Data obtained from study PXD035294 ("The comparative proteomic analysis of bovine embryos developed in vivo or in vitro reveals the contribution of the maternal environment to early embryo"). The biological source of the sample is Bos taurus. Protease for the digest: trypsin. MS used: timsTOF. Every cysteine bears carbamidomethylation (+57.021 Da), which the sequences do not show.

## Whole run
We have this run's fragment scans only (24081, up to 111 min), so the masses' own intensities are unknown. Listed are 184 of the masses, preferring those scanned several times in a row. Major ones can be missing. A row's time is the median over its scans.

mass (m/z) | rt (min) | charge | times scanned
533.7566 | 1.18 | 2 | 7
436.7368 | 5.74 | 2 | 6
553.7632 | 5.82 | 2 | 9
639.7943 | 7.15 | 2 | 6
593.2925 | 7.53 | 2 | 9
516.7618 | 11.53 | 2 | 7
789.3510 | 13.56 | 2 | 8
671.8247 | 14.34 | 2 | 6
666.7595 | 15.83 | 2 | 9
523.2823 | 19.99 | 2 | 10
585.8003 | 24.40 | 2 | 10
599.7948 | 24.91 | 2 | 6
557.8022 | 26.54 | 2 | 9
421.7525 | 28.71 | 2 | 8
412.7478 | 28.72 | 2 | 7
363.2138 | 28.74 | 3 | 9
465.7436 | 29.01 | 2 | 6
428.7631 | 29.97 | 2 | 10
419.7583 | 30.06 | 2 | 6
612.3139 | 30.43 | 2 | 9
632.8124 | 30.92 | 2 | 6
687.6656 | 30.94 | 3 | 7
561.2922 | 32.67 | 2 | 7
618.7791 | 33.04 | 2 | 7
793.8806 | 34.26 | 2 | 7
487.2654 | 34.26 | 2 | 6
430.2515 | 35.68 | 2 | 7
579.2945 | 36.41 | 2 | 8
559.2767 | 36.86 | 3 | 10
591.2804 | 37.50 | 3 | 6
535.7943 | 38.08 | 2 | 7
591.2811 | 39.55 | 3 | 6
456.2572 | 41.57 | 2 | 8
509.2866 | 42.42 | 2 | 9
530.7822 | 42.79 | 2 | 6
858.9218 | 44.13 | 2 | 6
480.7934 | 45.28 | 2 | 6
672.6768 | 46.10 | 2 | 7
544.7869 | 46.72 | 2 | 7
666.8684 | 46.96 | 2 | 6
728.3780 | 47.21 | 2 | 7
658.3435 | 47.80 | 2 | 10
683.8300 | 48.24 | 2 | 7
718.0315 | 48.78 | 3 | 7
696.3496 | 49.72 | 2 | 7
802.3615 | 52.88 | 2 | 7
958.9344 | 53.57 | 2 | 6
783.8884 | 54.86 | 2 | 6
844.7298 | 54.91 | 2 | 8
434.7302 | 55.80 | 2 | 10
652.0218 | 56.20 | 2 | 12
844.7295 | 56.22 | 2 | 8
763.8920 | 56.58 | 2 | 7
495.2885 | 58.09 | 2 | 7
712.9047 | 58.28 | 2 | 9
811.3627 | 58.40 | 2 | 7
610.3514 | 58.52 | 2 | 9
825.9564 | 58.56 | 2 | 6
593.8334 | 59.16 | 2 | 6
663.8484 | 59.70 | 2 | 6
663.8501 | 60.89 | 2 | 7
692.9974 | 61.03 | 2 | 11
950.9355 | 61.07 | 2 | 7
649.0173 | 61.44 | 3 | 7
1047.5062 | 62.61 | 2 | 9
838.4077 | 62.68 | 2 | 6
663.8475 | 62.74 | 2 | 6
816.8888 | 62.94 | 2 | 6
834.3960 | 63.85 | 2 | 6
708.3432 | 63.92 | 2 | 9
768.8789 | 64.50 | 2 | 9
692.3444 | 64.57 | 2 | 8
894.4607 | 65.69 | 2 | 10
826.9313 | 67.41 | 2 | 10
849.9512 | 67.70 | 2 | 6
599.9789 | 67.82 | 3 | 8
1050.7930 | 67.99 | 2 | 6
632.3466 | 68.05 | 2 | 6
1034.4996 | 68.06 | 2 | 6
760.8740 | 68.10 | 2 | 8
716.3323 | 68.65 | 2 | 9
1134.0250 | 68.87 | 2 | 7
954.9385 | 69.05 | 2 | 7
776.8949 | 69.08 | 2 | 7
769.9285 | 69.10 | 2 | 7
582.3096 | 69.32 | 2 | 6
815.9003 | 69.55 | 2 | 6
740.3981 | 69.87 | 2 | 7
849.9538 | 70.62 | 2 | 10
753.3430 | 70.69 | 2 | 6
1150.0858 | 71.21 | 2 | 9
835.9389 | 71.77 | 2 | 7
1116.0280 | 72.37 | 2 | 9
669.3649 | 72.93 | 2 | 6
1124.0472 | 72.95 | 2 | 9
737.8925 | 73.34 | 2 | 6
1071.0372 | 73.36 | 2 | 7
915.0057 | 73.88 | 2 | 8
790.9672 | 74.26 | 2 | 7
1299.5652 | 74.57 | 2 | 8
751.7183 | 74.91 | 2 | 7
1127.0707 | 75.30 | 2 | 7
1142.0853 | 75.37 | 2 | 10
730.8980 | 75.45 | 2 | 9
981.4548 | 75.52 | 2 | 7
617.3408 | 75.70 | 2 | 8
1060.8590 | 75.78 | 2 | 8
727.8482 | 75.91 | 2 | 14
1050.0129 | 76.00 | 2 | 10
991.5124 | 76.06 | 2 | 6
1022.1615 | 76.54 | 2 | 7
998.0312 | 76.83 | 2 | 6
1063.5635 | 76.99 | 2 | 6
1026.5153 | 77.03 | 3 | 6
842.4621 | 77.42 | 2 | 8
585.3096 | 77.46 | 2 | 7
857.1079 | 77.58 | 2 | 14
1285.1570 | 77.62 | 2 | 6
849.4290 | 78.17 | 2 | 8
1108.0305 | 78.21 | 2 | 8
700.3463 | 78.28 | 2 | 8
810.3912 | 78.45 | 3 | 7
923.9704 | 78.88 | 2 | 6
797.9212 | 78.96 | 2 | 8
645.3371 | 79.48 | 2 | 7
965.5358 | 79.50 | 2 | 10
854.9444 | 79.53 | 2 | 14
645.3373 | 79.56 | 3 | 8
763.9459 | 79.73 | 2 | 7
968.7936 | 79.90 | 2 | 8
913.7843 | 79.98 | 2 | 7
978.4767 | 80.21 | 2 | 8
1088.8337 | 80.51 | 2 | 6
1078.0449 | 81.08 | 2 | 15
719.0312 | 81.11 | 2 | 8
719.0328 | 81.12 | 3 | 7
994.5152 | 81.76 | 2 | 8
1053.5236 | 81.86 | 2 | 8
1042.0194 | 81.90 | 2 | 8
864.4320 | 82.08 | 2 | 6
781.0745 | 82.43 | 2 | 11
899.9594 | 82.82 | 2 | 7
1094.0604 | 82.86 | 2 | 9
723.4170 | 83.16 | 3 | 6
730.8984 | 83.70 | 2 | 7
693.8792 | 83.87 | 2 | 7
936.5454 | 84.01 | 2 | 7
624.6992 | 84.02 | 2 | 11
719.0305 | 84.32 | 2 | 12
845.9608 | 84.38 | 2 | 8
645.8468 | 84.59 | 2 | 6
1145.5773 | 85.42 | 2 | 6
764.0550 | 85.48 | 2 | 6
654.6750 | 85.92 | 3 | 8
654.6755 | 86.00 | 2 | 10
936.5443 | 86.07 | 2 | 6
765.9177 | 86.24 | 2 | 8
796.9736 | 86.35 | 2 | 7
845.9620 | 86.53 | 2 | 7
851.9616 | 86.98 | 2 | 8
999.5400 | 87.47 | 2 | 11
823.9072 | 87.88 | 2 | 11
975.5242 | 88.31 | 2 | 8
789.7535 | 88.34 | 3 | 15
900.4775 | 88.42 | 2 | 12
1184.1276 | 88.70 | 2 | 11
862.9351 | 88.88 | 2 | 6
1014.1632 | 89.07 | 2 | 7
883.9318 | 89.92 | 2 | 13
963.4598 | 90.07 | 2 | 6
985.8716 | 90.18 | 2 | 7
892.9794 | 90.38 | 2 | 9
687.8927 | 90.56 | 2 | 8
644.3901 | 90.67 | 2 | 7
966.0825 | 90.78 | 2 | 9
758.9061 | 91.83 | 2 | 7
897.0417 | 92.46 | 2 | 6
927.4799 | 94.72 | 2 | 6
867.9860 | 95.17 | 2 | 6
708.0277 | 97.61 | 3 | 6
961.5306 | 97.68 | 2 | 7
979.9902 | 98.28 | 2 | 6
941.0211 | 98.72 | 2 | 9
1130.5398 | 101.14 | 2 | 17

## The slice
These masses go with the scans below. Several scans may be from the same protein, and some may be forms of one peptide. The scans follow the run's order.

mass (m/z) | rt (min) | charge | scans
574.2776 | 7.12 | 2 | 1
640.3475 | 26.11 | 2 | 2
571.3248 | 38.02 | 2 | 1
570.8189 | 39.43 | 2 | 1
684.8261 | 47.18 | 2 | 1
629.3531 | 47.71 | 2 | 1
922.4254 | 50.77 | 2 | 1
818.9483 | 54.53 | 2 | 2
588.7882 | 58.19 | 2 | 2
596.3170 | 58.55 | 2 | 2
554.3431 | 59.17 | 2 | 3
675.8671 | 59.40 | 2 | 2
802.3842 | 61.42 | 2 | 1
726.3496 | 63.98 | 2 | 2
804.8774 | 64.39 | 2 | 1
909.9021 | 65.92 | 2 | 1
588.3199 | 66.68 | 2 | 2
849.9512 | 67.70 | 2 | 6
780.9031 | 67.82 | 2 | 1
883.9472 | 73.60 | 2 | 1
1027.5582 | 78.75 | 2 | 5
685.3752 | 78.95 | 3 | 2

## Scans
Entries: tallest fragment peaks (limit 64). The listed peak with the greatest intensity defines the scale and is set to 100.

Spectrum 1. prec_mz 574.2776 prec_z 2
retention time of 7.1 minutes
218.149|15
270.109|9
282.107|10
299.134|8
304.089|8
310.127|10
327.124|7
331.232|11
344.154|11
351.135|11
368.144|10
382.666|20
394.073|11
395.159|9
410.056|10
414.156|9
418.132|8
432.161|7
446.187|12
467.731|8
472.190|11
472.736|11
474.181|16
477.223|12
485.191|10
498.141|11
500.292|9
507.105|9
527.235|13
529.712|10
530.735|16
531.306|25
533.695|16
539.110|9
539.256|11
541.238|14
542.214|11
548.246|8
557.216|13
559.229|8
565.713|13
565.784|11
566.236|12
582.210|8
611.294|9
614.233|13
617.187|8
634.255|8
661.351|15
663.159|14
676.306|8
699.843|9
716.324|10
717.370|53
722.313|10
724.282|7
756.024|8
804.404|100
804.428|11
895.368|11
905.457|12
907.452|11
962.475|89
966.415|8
Possible identities:
  GQGTSGEAEIAK, probability 99%
Peaks accounted for: {"y_2": 218.149, "b_4-NH3": 327.124, "y_3": 331.232, "b_4": 344.154, "b_5-NH3": 414.156, "y_10-H2O^2": 472.736, "y_5": 531.306, "y_7": 717.370, "y_8": 804.404, "y_9": 905.457, "y_10": 962.475}

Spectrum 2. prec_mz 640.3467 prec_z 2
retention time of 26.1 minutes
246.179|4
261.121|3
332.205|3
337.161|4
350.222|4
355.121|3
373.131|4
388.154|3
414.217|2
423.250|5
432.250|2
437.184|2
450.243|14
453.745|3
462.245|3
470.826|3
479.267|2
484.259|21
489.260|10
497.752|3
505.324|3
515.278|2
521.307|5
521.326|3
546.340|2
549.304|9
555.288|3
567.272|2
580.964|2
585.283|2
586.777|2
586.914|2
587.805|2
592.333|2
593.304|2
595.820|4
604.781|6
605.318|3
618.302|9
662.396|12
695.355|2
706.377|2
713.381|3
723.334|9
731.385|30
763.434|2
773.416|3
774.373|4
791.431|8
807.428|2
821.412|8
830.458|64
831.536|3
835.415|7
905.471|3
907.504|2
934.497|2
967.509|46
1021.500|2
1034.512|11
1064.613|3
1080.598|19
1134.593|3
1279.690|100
Possible identities:
  AQIHVLEGGEVK, probability 99%
Peaks accounted for: {"y_2": 246.179, "internal-EGGE": 373.131, "y_4": 432.250, "b_4": 450.243, "y_9^2": 484.259, "y_5": 489.260, "b_5": 549.304, "y_11-H2O^2": 595.820, "y_6": 618.302, "b_6": 662.396, "y_7-H2O": 713.381, "y_7": 731.385, "a_7": 763.434, "b_7-H2O": 773.416, "b_7": 791.431, "y_8": 830.458, "b_9": 905.471, "y_9": 967.509, "b_10": 1034.512, "y_10": 1080.598, "prec": 1279.690}

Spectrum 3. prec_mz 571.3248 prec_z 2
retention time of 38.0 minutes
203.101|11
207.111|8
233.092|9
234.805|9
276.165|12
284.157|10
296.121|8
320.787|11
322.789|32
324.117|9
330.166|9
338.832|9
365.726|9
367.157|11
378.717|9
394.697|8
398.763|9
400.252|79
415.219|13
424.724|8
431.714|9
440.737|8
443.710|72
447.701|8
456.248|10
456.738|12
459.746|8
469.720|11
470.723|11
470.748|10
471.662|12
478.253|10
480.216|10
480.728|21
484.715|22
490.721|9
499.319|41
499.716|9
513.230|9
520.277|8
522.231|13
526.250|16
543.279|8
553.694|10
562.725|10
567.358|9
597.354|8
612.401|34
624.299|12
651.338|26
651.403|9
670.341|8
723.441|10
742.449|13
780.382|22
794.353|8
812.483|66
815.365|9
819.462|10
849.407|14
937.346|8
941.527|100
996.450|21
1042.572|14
Possible identities:
  VTEAEIVPVGK, probability 99%
Peaks accounted for: {"b_3": 330.166, "y_4": 400.252, "y_5": 499.319, "y_6": 612.401, "y_7-H2O": 723.441, "y_8": 812.483, "y_9": 941.527, "y_10": 1042.572}

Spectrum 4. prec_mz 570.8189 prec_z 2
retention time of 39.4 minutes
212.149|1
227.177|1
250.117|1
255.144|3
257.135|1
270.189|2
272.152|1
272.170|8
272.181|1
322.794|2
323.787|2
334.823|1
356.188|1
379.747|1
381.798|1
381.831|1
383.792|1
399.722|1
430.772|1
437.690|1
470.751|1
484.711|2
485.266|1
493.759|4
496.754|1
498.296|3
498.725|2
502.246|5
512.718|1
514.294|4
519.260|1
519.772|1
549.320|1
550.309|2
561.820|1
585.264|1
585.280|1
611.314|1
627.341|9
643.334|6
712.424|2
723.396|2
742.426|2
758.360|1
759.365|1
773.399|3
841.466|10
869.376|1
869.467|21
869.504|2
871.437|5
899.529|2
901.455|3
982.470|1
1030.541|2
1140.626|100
Possible identities:
  IRIDELEPR, probability 99%
Peaks accounted for: {"y_2-NH3": 255.144, "b_2": 270.189, "y_2": 272.170, "b_4": 498.296, "y_4": 514.294, "prec-H2O^2": 561.820, "b_5": 627.341, "y_5": 643.334, "b_6-NH3": 723.396, "y_6": 758.360, "a_7": 841.466, "b_7": 869.467, "y_7": 871.437, "prec": 1140.626}

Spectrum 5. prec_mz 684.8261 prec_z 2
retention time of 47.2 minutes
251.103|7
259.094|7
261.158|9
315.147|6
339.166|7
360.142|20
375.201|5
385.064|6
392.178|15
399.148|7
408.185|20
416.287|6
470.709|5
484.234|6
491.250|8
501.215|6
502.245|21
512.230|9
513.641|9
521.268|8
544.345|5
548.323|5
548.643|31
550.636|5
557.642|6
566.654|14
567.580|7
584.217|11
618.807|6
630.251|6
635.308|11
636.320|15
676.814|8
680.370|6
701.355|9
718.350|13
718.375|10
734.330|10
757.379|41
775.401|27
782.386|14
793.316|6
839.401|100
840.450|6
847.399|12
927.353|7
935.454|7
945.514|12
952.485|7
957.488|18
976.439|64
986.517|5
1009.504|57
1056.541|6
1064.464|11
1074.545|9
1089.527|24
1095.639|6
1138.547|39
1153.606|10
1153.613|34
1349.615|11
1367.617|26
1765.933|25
Possible identities:
  TEEGLGFNIM(ox)GGK, probability 99%
Peaks accounted for: {"y_3": 261.158, "b_3": 360.142, "internal-FNI": 375.201, "b_4-H2O": 399.148, "y_4": 408.185, "b_5-H2O": 512.230, "y_5": 521.268, "y_6": 635.308, "b_7": 734.330, "y_8-CH4SO": 775.401, "y_7": 782.386, "y_8": 839.401, "y_9-NH3": 935.454, "y_10-CH4SO": 945.514, "y_9": 952.485, "y_10": 1009.504, "y_11-CH4SO": 1074.545, "y_11": 1138.547}

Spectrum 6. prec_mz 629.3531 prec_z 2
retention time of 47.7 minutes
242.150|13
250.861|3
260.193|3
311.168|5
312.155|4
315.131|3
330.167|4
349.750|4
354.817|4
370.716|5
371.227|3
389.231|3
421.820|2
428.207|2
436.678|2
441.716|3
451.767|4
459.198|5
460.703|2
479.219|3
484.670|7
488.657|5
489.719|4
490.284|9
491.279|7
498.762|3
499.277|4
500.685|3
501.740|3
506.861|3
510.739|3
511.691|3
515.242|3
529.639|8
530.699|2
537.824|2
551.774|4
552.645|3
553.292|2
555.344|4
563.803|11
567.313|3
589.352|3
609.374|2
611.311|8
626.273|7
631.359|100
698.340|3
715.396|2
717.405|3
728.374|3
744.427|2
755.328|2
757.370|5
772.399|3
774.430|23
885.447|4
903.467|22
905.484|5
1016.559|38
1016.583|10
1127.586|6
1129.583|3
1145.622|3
Possible identities:
  LQLEGQVTELK, probability 99%
Peaks accounted for: {"b_2": 242.150, "y_2": 260.193, "internal-EGQ": 315.131, "y_3-H2O": 371.227, "y_3": 389.231, "y_4": 490.284, "y_10-H2O^2": 563.803, "y_5": 589.352, "y_6": 717.405, "y_7": 774.430, "y_8-H2O": 885.447, "y_8": 903.467, "y_9": 1016.559, "y_10-NH3": 1127.586}

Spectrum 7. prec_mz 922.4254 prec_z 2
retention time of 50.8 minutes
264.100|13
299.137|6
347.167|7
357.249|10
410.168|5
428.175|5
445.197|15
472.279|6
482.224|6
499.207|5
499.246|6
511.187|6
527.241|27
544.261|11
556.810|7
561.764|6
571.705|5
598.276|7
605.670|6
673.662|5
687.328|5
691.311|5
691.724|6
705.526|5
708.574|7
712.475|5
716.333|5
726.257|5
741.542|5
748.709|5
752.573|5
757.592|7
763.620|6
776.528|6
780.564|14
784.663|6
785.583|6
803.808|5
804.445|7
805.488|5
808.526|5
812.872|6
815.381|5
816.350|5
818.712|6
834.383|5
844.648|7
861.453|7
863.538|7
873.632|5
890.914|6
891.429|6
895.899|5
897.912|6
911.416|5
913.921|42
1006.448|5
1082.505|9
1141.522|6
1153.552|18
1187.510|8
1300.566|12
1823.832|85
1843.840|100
Possible identities:
  QSTQVM(ox)AASM(ox)SAFDPLK, probability 90%
Peaks accounted for: {"b_3-H2O": 299.137, "y_3": 357.249, "b_4-NH3": 428.175, "b_4": 445.197, "y_4": 472.279, "b_5-NH3": 527.241, "b_6": 691.311, "b_8-H2O": 815.381, "b_8-NH3": 816.350, "prec-NH3^2": 913.921, "y_10": 1082.505, "y_11": 1153.552, "y_12": 1300.566, "prec": 1843.840}

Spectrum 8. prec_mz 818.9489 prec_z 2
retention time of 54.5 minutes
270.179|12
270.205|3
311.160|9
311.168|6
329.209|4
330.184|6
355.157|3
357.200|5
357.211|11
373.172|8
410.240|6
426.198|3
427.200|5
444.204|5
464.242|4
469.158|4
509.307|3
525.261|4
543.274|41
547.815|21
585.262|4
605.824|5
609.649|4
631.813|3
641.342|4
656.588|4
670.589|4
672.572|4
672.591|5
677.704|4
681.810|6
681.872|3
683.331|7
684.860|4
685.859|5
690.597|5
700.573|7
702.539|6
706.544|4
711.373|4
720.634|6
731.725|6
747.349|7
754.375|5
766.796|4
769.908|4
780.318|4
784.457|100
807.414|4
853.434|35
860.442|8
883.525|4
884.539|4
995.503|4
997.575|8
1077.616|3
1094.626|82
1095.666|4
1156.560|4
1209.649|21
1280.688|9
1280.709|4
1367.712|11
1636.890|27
Possible identities:
  VAVSADPNVPNVVVTR, probability 90%
Peaks accounted for: {"b_3": 270.179, "internal-PNV": 311.168, "b_4": 357.211, "internal-VSAD": 373.172, "b_5-H2O": 410.240, "internal-DPNV": 426.198, "internal-PNVVV": 509.307, "b_6-H2O": 525.261, "b_6": 543.274, "y_10^2": 547.815, "b_8": 754.375, "y_7": 784.457, "b_9": 853.434, "y_8": 883.525, "y_9": 997.575, "y_10": 1094.626, "y_11": 1209.649, "y_12": 1280.688, "y_13": 1367.712, "prec": 1636.890}

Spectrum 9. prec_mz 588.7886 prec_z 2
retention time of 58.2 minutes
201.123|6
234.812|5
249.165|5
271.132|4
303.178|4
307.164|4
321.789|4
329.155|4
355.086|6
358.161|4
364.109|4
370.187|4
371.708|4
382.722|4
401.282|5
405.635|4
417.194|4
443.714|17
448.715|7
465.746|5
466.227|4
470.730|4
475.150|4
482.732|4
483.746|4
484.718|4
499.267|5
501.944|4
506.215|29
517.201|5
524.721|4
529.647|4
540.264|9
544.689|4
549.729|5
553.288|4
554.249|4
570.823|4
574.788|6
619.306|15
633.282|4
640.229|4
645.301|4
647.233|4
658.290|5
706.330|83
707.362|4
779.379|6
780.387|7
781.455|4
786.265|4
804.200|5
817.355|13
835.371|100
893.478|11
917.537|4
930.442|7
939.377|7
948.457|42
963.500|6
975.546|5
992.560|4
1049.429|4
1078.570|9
Possible identities:
  DLIESLSEDR, probability 99%
Peaks accounted for: {"a_2": 201.123, "internal-ESLS": 417.194, "y_4": 506.215, "b_5-H2O": 540.264, "y_5": 619.306, "y_6": 706.330, "y_7-H2O": 817.355, "y_7": 835.371, "y_8-H2O": 930.442, "y_8": 948.457}

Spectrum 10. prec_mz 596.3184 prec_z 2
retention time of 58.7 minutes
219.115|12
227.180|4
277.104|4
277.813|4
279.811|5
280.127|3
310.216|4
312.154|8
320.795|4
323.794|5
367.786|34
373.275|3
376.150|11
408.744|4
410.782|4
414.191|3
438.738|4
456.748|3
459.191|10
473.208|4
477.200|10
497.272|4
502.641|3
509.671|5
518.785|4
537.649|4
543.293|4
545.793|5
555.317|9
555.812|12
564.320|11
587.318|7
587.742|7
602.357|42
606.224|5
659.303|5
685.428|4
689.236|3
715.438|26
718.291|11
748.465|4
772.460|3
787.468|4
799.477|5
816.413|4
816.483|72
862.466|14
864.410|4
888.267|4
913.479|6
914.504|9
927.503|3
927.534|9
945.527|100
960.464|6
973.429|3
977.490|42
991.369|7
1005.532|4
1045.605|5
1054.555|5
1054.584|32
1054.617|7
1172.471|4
Possible identities:
  M(ox)VETLSNLLR, probability 90%
Peaks accounted for: {"a_2": 219.115, "b_3-CH4SO": 312.154, "b_3": 376.150, "y_7^2": 408.744, "b_4-H2O": 459.191, "b_4": 477.200, "prec-CH4SO^2": 564.320, "prec-H2O^2": 587.318, "y_5": 602.357, "b_6-H2O": 659.303, "y_6": 715.438, "y_7": 816.483, "y_8-H2O": 927.503, "y_8": 945.527}

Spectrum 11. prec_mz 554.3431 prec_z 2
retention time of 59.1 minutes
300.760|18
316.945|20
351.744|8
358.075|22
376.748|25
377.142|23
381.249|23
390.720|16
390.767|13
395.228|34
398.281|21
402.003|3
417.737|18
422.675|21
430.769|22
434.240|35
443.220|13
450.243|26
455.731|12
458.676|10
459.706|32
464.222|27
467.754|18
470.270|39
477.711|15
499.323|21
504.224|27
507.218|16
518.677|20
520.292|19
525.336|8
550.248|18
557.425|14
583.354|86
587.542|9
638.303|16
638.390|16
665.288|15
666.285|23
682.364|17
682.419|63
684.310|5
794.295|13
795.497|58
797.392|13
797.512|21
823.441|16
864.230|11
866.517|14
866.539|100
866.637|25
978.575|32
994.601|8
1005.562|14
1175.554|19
Possible identities:
  LQALVLPTPR, probability 99%
Peaks accounted for: {"y_4": 470.270, "b_5": 525.336, "y_5": 583.354, "y_6": 682.419, "y_7": 795.497, "y_8": 866.539, "y_9": 994.601}

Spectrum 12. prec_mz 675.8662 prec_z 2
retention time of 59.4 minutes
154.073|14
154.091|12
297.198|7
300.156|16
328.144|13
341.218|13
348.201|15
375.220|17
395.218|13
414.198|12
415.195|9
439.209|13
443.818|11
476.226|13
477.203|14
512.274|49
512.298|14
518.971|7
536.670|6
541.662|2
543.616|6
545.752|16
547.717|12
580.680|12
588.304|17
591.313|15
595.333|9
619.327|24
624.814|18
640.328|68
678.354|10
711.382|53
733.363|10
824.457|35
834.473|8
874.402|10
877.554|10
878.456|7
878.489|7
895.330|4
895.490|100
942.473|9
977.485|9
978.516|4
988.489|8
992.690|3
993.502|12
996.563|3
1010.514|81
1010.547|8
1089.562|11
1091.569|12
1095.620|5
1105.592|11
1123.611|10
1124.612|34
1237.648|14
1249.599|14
Possible identities:
  LNLDALAQHLDK, probability 99%
Peaks accounted for: {"internal-LDA": 300.156, "b_3": 341.218, "y_3": 375.220, "internal-NLDA": 414.198, "b_4-NH3": 439.209, "y_4": 512.274, "y_11^2": 619.327, "y_5": 640.328, "y_6": 711.382, "y_7": 824.457, "y_8-NH3": 878.489, "y_8": 895.490, "y_9-NH3": 993.502, "y_9": 1010.514, "y_10-H2O": 1105.592, "y_10": 1123.611, "y_11": 1237.648}

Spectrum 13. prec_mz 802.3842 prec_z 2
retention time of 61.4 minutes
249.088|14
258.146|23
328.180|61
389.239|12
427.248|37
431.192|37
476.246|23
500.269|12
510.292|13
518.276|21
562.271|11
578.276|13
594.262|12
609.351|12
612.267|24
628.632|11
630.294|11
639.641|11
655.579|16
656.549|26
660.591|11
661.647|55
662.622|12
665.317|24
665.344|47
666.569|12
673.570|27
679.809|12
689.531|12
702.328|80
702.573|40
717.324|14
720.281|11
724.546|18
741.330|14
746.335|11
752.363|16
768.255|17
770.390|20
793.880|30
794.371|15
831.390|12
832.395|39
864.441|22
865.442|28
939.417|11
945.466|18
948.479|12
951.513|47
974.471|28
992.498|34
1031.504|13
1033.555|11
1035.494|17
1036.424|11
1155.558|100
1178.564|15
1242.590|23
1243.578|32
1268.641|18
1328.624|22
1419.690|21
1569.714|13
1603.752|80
Possible identities:
  M(ox)TSLYQQAFEIEK, probability 99%
Peaks accounted for: {"b_2": 249.088, "y_2-H2O": 258.146, "y_3": 389.239, "b_4-H2O": 431.192, "y_4-H2O": 500.269, "y_4": 518.276, "y_9^2": 578.276, "b_5-H2O": 594.262, "b_5": 612.267, "y_5": 665.344, "prec-NH3^2": 793.880, "y_7": 864.441, "b_8": 939.417, "y_8-H2O": 974.471, "y_8": 992.498, "y_9": 1155.558, "y_10": 1268.641, "b_11": 1328.624, "prec": 1603.752}

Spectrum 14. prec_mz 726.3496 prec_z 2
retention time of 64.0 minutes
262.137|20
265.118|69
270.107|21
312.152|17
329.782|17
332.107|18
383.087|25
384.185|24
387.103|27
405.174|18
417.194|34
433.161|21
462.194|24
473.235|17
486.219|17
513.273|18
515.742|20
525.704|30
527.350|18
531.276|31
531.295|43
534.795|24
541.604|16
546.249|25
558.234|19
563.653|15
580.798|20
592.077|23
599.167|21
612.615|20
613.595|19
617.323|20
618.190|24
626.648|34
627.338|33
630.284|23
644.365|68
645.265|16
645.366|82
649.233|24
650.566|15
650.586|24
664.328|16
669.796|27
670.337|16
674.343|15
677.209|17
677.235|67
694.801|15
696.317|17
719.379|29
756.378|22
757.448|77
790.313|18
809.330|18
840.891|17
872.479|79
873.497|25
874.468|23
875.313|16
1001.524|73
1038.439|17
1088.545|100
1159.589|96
Possible identities:
  EYASEDLLENIR, probability 99%
Peaks accounted for: {"a_2": 265.118, "internal-SED": 332.107, "b_4-H2O": 433.161, "y_4-H2O": 513.273, "y_4": 531.295, "y_5-NH3": 627.338, "y_5": 644.365, "b_6-H2O": 677.235, "y_6": 757.448, "b_7-H2O": 790.313, "y_7": 872.479, "y_8": 1001.524, "y_9": 1088.545, "y_10": 1159.589}

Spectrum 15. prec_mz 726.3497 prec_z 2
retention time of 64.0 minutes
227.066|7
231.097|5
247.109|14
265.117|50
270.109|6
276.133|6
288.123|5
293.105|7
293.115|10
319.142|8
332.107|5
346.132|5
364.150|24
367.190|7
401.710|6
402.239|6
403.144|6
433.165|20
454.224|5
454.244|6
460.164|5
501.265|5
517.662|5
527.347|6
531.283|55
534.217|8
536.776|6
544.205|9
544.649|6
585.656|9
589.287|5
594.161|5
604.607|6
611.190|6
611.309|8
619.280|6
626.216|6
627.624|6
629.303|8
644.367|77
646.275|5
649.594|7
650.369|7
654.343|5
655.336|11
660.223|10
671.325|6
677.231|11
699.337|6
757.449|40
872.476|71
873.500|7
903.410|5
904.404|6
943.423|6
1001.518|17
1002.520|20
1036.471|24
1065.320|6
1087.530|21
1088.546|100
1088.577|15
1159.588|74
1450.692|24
Same precursor as scan 14 and at about the same time. Recurring here: scan 14's y_4, y_5, y_6, y_7, y_8, y_9 and y_10.
Possible identities:
  EYASEDLLENIR, probability 99%
Peaks accounted for: {"a_2": 265.117, "b_2": 293.115, "internal-SED": 332.107, "b_3-H2O": 346.132, "b_3": 364.150, "y_3": 402.239, "internal-ASED": 403.144, "b_4-H2O": 433.165, "y_8^2": 501.265, "y_4": 531.283, "y_5": 644.367, "b_6-H2O": 677.231, "y_6": 757.449, "y_7": 872.476, "b_8-H2O": 903.410, "y_8": 1001.518, "y_8 iso1": 1002.520, "y_9": 1088.546, "y_10": 1159.588}

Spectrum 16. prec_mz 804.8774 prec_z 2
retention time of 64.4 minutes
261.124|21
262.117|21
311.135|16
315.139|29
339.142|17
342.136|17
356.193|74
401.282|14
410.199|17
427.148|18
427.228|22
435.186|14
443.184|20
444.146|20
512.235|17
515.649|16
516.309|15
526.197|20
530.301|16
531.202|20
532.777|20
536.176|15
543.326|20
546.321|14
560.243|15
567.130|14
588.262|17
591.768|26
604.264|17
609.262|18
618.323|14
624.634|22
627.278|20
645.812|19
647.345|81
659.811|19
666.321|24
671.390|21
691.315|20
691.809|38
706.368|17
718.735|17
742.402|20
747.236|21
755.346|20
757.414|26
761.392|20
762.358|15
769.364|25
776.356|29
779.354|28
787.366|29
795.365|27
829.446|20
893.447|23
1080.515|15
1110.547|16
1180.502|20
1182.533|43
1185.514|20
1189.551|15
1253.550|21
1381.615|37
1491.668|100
Possible identities:
  VQQACEM(ox)VMDILR, probability 98%
Peaks accounted for: {"b_3": 356.193, "y_3": 401.282, "b_4-NH3": 410.199, "b_4": 427.228, "y_4": 516.309, "internal-CEM(ox)V": 536.176, "y_9^2": 591.768, "y_10^2": 627.278, "y_5": 647.345, "y_11^2": 691.315, "y_12^2": 755.346, "y_7": 893.447, "y_9": 1182.533, "y_10": 1253.550, "y_11": 1381.615, "y_12-H2O": 1491.668}

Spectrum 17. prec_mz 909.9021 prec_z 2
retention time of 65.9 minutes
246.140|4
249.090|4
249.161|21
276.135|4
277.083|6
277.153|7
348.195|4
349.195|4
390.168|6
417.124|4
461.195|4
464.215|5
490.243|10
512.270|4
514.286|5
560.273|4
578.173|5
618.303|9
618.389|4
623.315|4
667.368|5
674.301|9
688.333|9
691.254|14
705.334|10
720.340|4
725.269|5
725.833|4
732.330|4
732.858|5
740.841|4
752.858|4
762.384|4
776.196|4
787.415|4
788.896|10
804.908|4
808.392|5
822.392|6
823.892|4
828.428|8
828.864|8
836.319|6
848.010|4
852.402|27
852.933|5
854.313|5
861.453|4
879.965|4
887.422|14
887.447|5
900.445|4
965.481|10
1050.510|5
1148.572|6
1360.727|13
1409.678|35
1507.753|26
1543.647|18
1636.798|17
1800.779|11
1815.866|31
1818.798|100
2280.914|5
Possible identities:
  YLADM(ox)DELFSQVDEK, probability 99%
Peaks accounted for: {"a_2": 249.161, "b_2": 277.153, "y_4": 490.243, "y_5": 618.303, "y_6": 705.334, "b_6": 725.269, "y_7": 852.402, "b_7": 854.313, "y_8": 965.481, "b_13": 1543.647, "prec": 1818.798}

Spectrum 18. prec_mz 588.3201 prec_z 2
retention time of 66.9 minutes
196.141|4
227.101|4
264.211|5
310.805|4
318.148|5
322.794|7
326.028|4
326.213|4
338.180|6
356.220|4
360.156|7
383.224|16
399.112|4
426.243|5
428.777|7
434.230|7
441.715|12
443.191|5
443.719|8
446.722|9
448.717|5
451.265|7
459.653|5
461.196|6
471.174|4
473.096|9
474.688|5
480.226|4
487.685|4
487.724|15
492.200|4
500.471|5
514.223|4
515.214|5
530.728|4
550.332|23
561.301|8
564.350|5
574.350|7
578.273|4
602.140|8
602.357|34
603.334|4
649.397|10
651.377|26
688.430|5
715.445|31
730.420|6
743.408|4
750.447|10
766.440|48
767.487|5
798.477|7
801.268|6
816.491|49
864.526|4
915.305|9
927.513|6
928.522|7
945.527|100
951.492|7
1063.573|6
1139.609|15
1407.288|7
Against scan 10, the neutral mass is about 16.00 Da lighter. Recurring here: scan 10's y_5, y_6, y_7 and y_8. Shifted by that mass: that scan's b_3 to 360.156, b_4 to 461.196.
Possible identities:
  MVETLSNLLR, probability 90%
Peaks accounted for: {"b_3": 360.156, "b_4-H2O": 443.191, "b_4": 461.196, "y_5": 602.357, "y_6": 715.445, "y_7-H2O": 798.477, "y_7": 816.491, "y_8-H2O": 927.513, "y_8": 945.527}

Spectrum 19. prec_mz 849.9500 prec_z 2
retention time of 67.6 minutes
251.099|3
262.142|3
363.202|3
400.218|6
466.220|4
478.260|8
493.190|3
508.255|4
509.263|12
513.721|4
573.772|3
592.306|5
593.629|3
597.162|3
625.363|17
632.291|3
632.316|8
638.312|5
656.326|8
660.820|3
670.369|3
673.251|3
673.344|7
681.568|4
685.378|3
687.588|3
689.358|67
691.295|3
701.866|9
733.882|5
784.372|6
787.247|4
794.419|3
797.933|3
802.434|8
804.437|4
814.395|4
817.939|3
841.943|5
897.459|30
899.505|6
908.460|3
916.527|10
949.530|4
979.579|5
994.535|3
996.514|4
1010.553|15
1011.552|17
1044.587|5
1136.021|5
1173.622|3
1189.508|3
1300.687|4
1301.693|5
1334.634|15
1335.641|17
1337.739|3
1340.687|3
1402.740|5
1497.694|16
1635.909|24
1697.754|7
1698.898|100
Possible identities:
  SPLTQEQLIPNLAM(ox)K, probability 99%
Peaks accounted for: {"y_4": 478.260, "b_5-H2O": 509.263, "y_5": 592.306, "y_6-CH4SO": 625.363, "b_6-H2O": 638.312, "b_6": 656.326, "y_6": 689.358, "b_7": 784.372, "y_14-NH3^2": 797.933, "y_7": 802.434, "b_8": 897.459, "y_9-CH4SO": 979.579, "b_9": 1010.553, "b_9 iso1": 1011.552, "y_11": 1300.687, "y_11 iso1": 1301.693, "prec": 1698.898}

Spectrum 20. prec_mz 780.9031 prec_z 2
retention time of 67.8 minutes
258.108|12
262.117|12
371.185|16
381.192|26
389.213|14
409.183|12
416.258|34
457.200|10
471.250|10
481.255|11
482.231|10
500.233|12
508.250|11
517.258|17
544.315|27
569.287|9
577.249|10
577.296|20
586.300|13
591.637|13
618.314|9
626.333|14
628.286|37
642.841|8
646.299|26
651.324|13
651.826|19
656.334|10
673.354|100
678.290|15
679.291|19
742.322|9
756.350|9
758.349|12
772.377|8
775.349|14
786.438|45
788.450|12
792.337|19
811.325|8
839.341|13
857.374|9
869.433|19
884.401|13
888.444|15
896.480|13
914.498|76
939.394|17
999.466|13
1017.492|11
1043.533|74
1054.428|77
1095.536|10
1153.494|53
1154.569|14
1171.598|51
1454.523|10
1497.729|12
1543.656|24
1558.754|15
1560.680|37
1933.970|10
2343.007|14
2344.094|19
Possible identities:
  EFLQEQLEQLQR, probability 99%
Peaks accounted for: {"internal-QE": 258.108, "internal-FLQ": 389.213, "y_3": 416.258, "internal-EQLE": 500.233, "y_4": 544.315, "y_9-H2O^2": 577.296, "y_9^2": 586.300, "y_10^2": 642.841, "y_5-NH3": 656.334, "y_5": 673.354, "prec-NH3^2": 772.377, "b_6": 775.349, "y_6": 786.438, "b_7": 888.444, "y_7-H2O": 896.480, "y_7": 914.498, "b_8-H2O": 999.466, "b_8": 1017.492, "y_8": 1043.533, "y_9-NH3": 1154.569, "y_9": 1171.598}
Likely co-fragmented peptide: GFGFVDFNSEEDAK/2 at m/z 781.34, with b_3 262.117, b_4 409.183, b_5 508.250, y_6 678.290, y_8 939.394, y_9 1054.428, y_10 1153.494

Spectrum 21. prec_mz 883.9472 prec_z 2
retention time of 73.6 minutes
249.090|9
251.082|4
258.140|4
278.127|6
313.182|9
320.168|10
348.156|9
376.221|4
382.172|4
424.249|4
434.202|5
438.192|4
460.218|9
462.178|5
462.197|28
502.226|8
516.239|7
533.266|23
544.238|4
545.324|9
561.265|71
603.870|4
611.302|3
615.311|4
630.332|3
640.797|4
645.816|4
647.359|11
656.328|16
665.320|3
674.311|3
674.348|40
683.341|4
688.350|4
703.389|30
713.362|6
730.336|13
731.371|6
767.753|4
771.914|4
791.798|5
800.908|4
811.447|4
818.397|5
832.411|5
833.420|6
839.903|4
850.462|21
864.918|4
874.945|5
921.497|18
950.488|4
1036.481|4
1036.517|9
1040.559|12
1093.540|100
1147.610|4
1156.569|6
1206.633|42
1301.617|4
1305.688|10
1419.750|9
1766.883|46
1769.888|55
Possible identities:
  TM(ox)VNVLGDAFGTGIVEK, probability 99%
Peaks accounted for: {"b_2": 249.090, "y_2-H2O": 258.140, "internal-VNV": 313.182, "b_3": 348.156, "a_4": 434.202, "internal-M(ox)VNV": 460.218, "b_4": 462.197, "b_5-NH3": 544.238, "y_5": 545.324, "b_5": 561.265, "b_6-H2O": 656.328, "b_6": 674.348, "y_7": 703.389, "b_7-H2O": 713.362, "b_7": 731.371, "y_16^2": 833.420, "y_8": 850.462, "prec-H2O^2": 874.945, "y_9": 921.497, "y_10": 1036.517, "y_11": 1093.540, "y_12": 1206.633, "y_13": 1305.688, "y_14": 1419.750, "prec": 1766.883}

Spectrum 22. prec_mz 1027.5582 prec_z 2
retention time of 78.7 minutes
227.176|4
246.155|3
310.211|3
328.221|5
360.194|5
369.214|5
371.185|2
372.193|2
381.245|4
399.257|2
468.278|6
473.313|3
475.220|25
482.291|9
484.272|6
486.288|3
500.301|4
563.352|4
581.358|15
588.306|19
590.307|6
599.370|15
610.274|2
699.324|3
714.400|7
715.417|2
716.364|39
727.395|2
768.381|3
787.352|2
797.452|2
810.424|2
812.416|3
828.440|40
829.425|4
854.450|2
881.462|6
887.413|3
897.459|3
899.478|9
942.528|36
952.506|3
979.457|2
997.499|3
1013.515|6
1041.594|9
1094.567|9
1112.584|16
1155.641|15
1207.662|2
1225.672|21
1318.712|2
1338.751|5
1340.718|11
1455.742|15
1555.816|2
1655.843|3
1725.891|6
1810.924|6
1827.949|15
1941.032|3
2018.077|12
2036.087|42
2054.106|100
Possible identities:
  ILTATVDNANVLLQIDNAR, probability 99%
Peaks accounted for: {"b_2": 227.176, "y_2": 246.155, "b_3-H2O": 310.211, "b_3": 328.221, "y_3": 360.194, "b_4-H2O": 381.245, "b_4": 399.257, "y_4": 475.220, "b_5-H2O": 482.291, "b_5": 500.301, "b_6-H2O": 581.358, "y_5": 588.306, "b_6": 599.370, "b_7": 714.400, "y_6": 716.364, "b_8-H2O": 810.424, "y_7-NH3": 812.416, "b_8": 828.440, "b_9-H2O": 881.462, "b_9": 899.478, "y_8": 942.528, "b_10": 1013.515, "y_9": 1041.594, "b_11-H2O": 1094.567, "b_11": 1112.584, "y_10": 1155.641, "b_12-H2O": 1207.662, "b_12": 1225.672, "b_13": 1338.751, "y_12": 1340.718, "y_13": 1455.742, "y_15": 1655.843, "y_17-NH3": 1810.924, "y_17": 1827.949, "y_18": 1941.032, "prec": 2054.106}

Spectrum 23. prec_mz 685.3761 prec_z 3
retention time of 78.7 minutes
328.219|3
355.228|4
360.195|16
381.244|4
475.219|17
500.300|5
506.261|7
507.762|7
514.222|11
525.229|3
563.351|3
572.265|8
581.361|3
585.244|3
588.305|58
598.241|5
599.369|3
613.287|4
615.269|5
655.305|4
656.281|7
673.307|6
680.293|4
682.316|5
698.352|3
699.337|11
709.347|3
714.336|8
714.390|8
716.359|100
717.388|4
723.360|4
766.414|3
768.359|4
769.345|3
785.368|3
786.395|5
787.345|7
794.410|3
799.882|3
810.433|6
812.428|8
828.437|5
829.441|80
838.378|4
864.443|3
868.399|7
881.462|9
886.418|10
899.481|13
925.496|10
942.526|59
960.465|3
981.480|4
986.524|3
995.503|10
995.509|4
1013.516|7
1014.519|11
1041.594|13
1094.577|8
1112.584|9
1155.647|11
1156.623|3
The same neutral mass as scan 22, in a different charge state and at about the same time. The peaks in common include scan 22's b_11, y_3, y_4, y_5, y_6, y_8, y_9 and y_10.
Possible identities:
  ILTATVDNANVLLQIDNAR, probability 99%
Peaks accounted for: {"b_3": 328.219, "internal-LLQ": 355.228, "y_3": 360.195, "b_4-H2O": 381.244, "y_4": 475.219, "b_5": 500.300, "b_6-H2O": 581.361, "y_5": 588.305, "b_6": 599.369, "y_6-H2O": 698.352, "y_6-NH3": 699.337, "b_7": 714.390, "y_6": 716.359, "b_8-H2O": 810.433, "b_8": 828.437, "y_7": 829.441, "b_9-H2O": 881.462, "b_9": 899.481, "y_8-NH3": 925.496, "y_8": 942.526, "b_10-H2O": 995.509, "b_10": 1013.516, "y_9": 1041.594, "b_11-H2O": 1094.577, "b_11": 1112.584, "y_10": 1155.647}

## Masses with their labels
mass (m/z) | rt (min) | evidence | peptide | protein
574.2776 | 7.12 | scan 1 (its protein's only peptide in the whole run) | GQGTSGEAEIAK | DPPA4 (rests on one peptide)
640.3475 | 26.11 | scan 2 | AQIHVLEGGEVK | LIG1
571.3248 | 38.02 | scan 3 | VTEAEIVPVGK | FLNB
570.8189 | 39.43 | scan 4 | IRIDELEPR | GANAB
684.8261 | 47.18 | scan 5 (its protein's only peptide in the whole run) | TEEGLGFNIM(ox)GGK | LIN7C (rests on one peptide)
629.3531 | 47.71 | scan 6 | LQLEGQVTELK | CALCOCO1
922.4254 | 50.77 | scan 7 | QSTQVM(ox)AASM(ox)SAFDPLK | TFG
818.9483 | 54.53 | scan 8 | VAVSADPNVPNVVVTR | ARHGDIA
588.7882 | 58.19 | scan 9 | DLIESLSEDR | RB1CC1
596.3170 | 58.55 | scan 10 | M(ox)VETLSNLLR | LIG1
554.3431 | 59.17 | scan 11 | LQALVLPTPR | LIG1
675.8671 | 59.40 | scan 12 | LNLDALAQHLDK | ABHD11
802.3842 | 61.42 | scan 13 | M(ox)TSLYQQAFEIEK | RB1CC1
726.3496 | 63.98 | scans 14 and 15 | EYASEDLLENIR | NDC80
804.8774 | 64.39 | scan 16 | VQQACEM(ox)VMDILR | KHSRP
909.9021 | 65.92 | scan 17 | YLADM(ox)DELFSQVDEK | STUB1
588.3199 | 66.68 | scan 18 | MVETLSNLLR | LIG1
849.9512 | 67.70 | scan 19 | SPLTQEQLIPNLAM(ox)K | STUB1
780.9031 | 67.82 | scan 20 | EFLQEQLEQLQR | IKBKG
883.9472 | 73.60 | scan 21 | TM(ox)VNVLGDAFGTGIVEK | SLC1A1
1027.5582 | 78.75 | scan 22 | ILTATVDNANVLLQIDNAR | KRT14 of Homo sapiens (or a close relative), a contaminant
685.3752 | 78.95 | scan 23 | ILTATVDNANVLLQIDNAR | KRT14 of Homo sapiens (or a close relative), a contaminant

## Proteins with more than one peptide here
- Scans 2, 10, 11 and 18: 3 peptides of DNA ligase (LIG1, A0A3S5ZPU0). These scans cover residues 457-466, 723-734 and 961-970 of its 1068 residues.
- Scans 9 and 13: 2 peptides of RB1-inducible coiled-coil protein 1 (RB1CC1, E1BH45). These scans cover residues 1157-1169 and 1365-1374 of its 1589 residues.
- Scans 17 and 19: 2 peptides of E3 ubiquitin-protein ligase CHIP (STUB1, E1B7G3). These scans cover residues 496-510 and 562-576 of its 592 residues.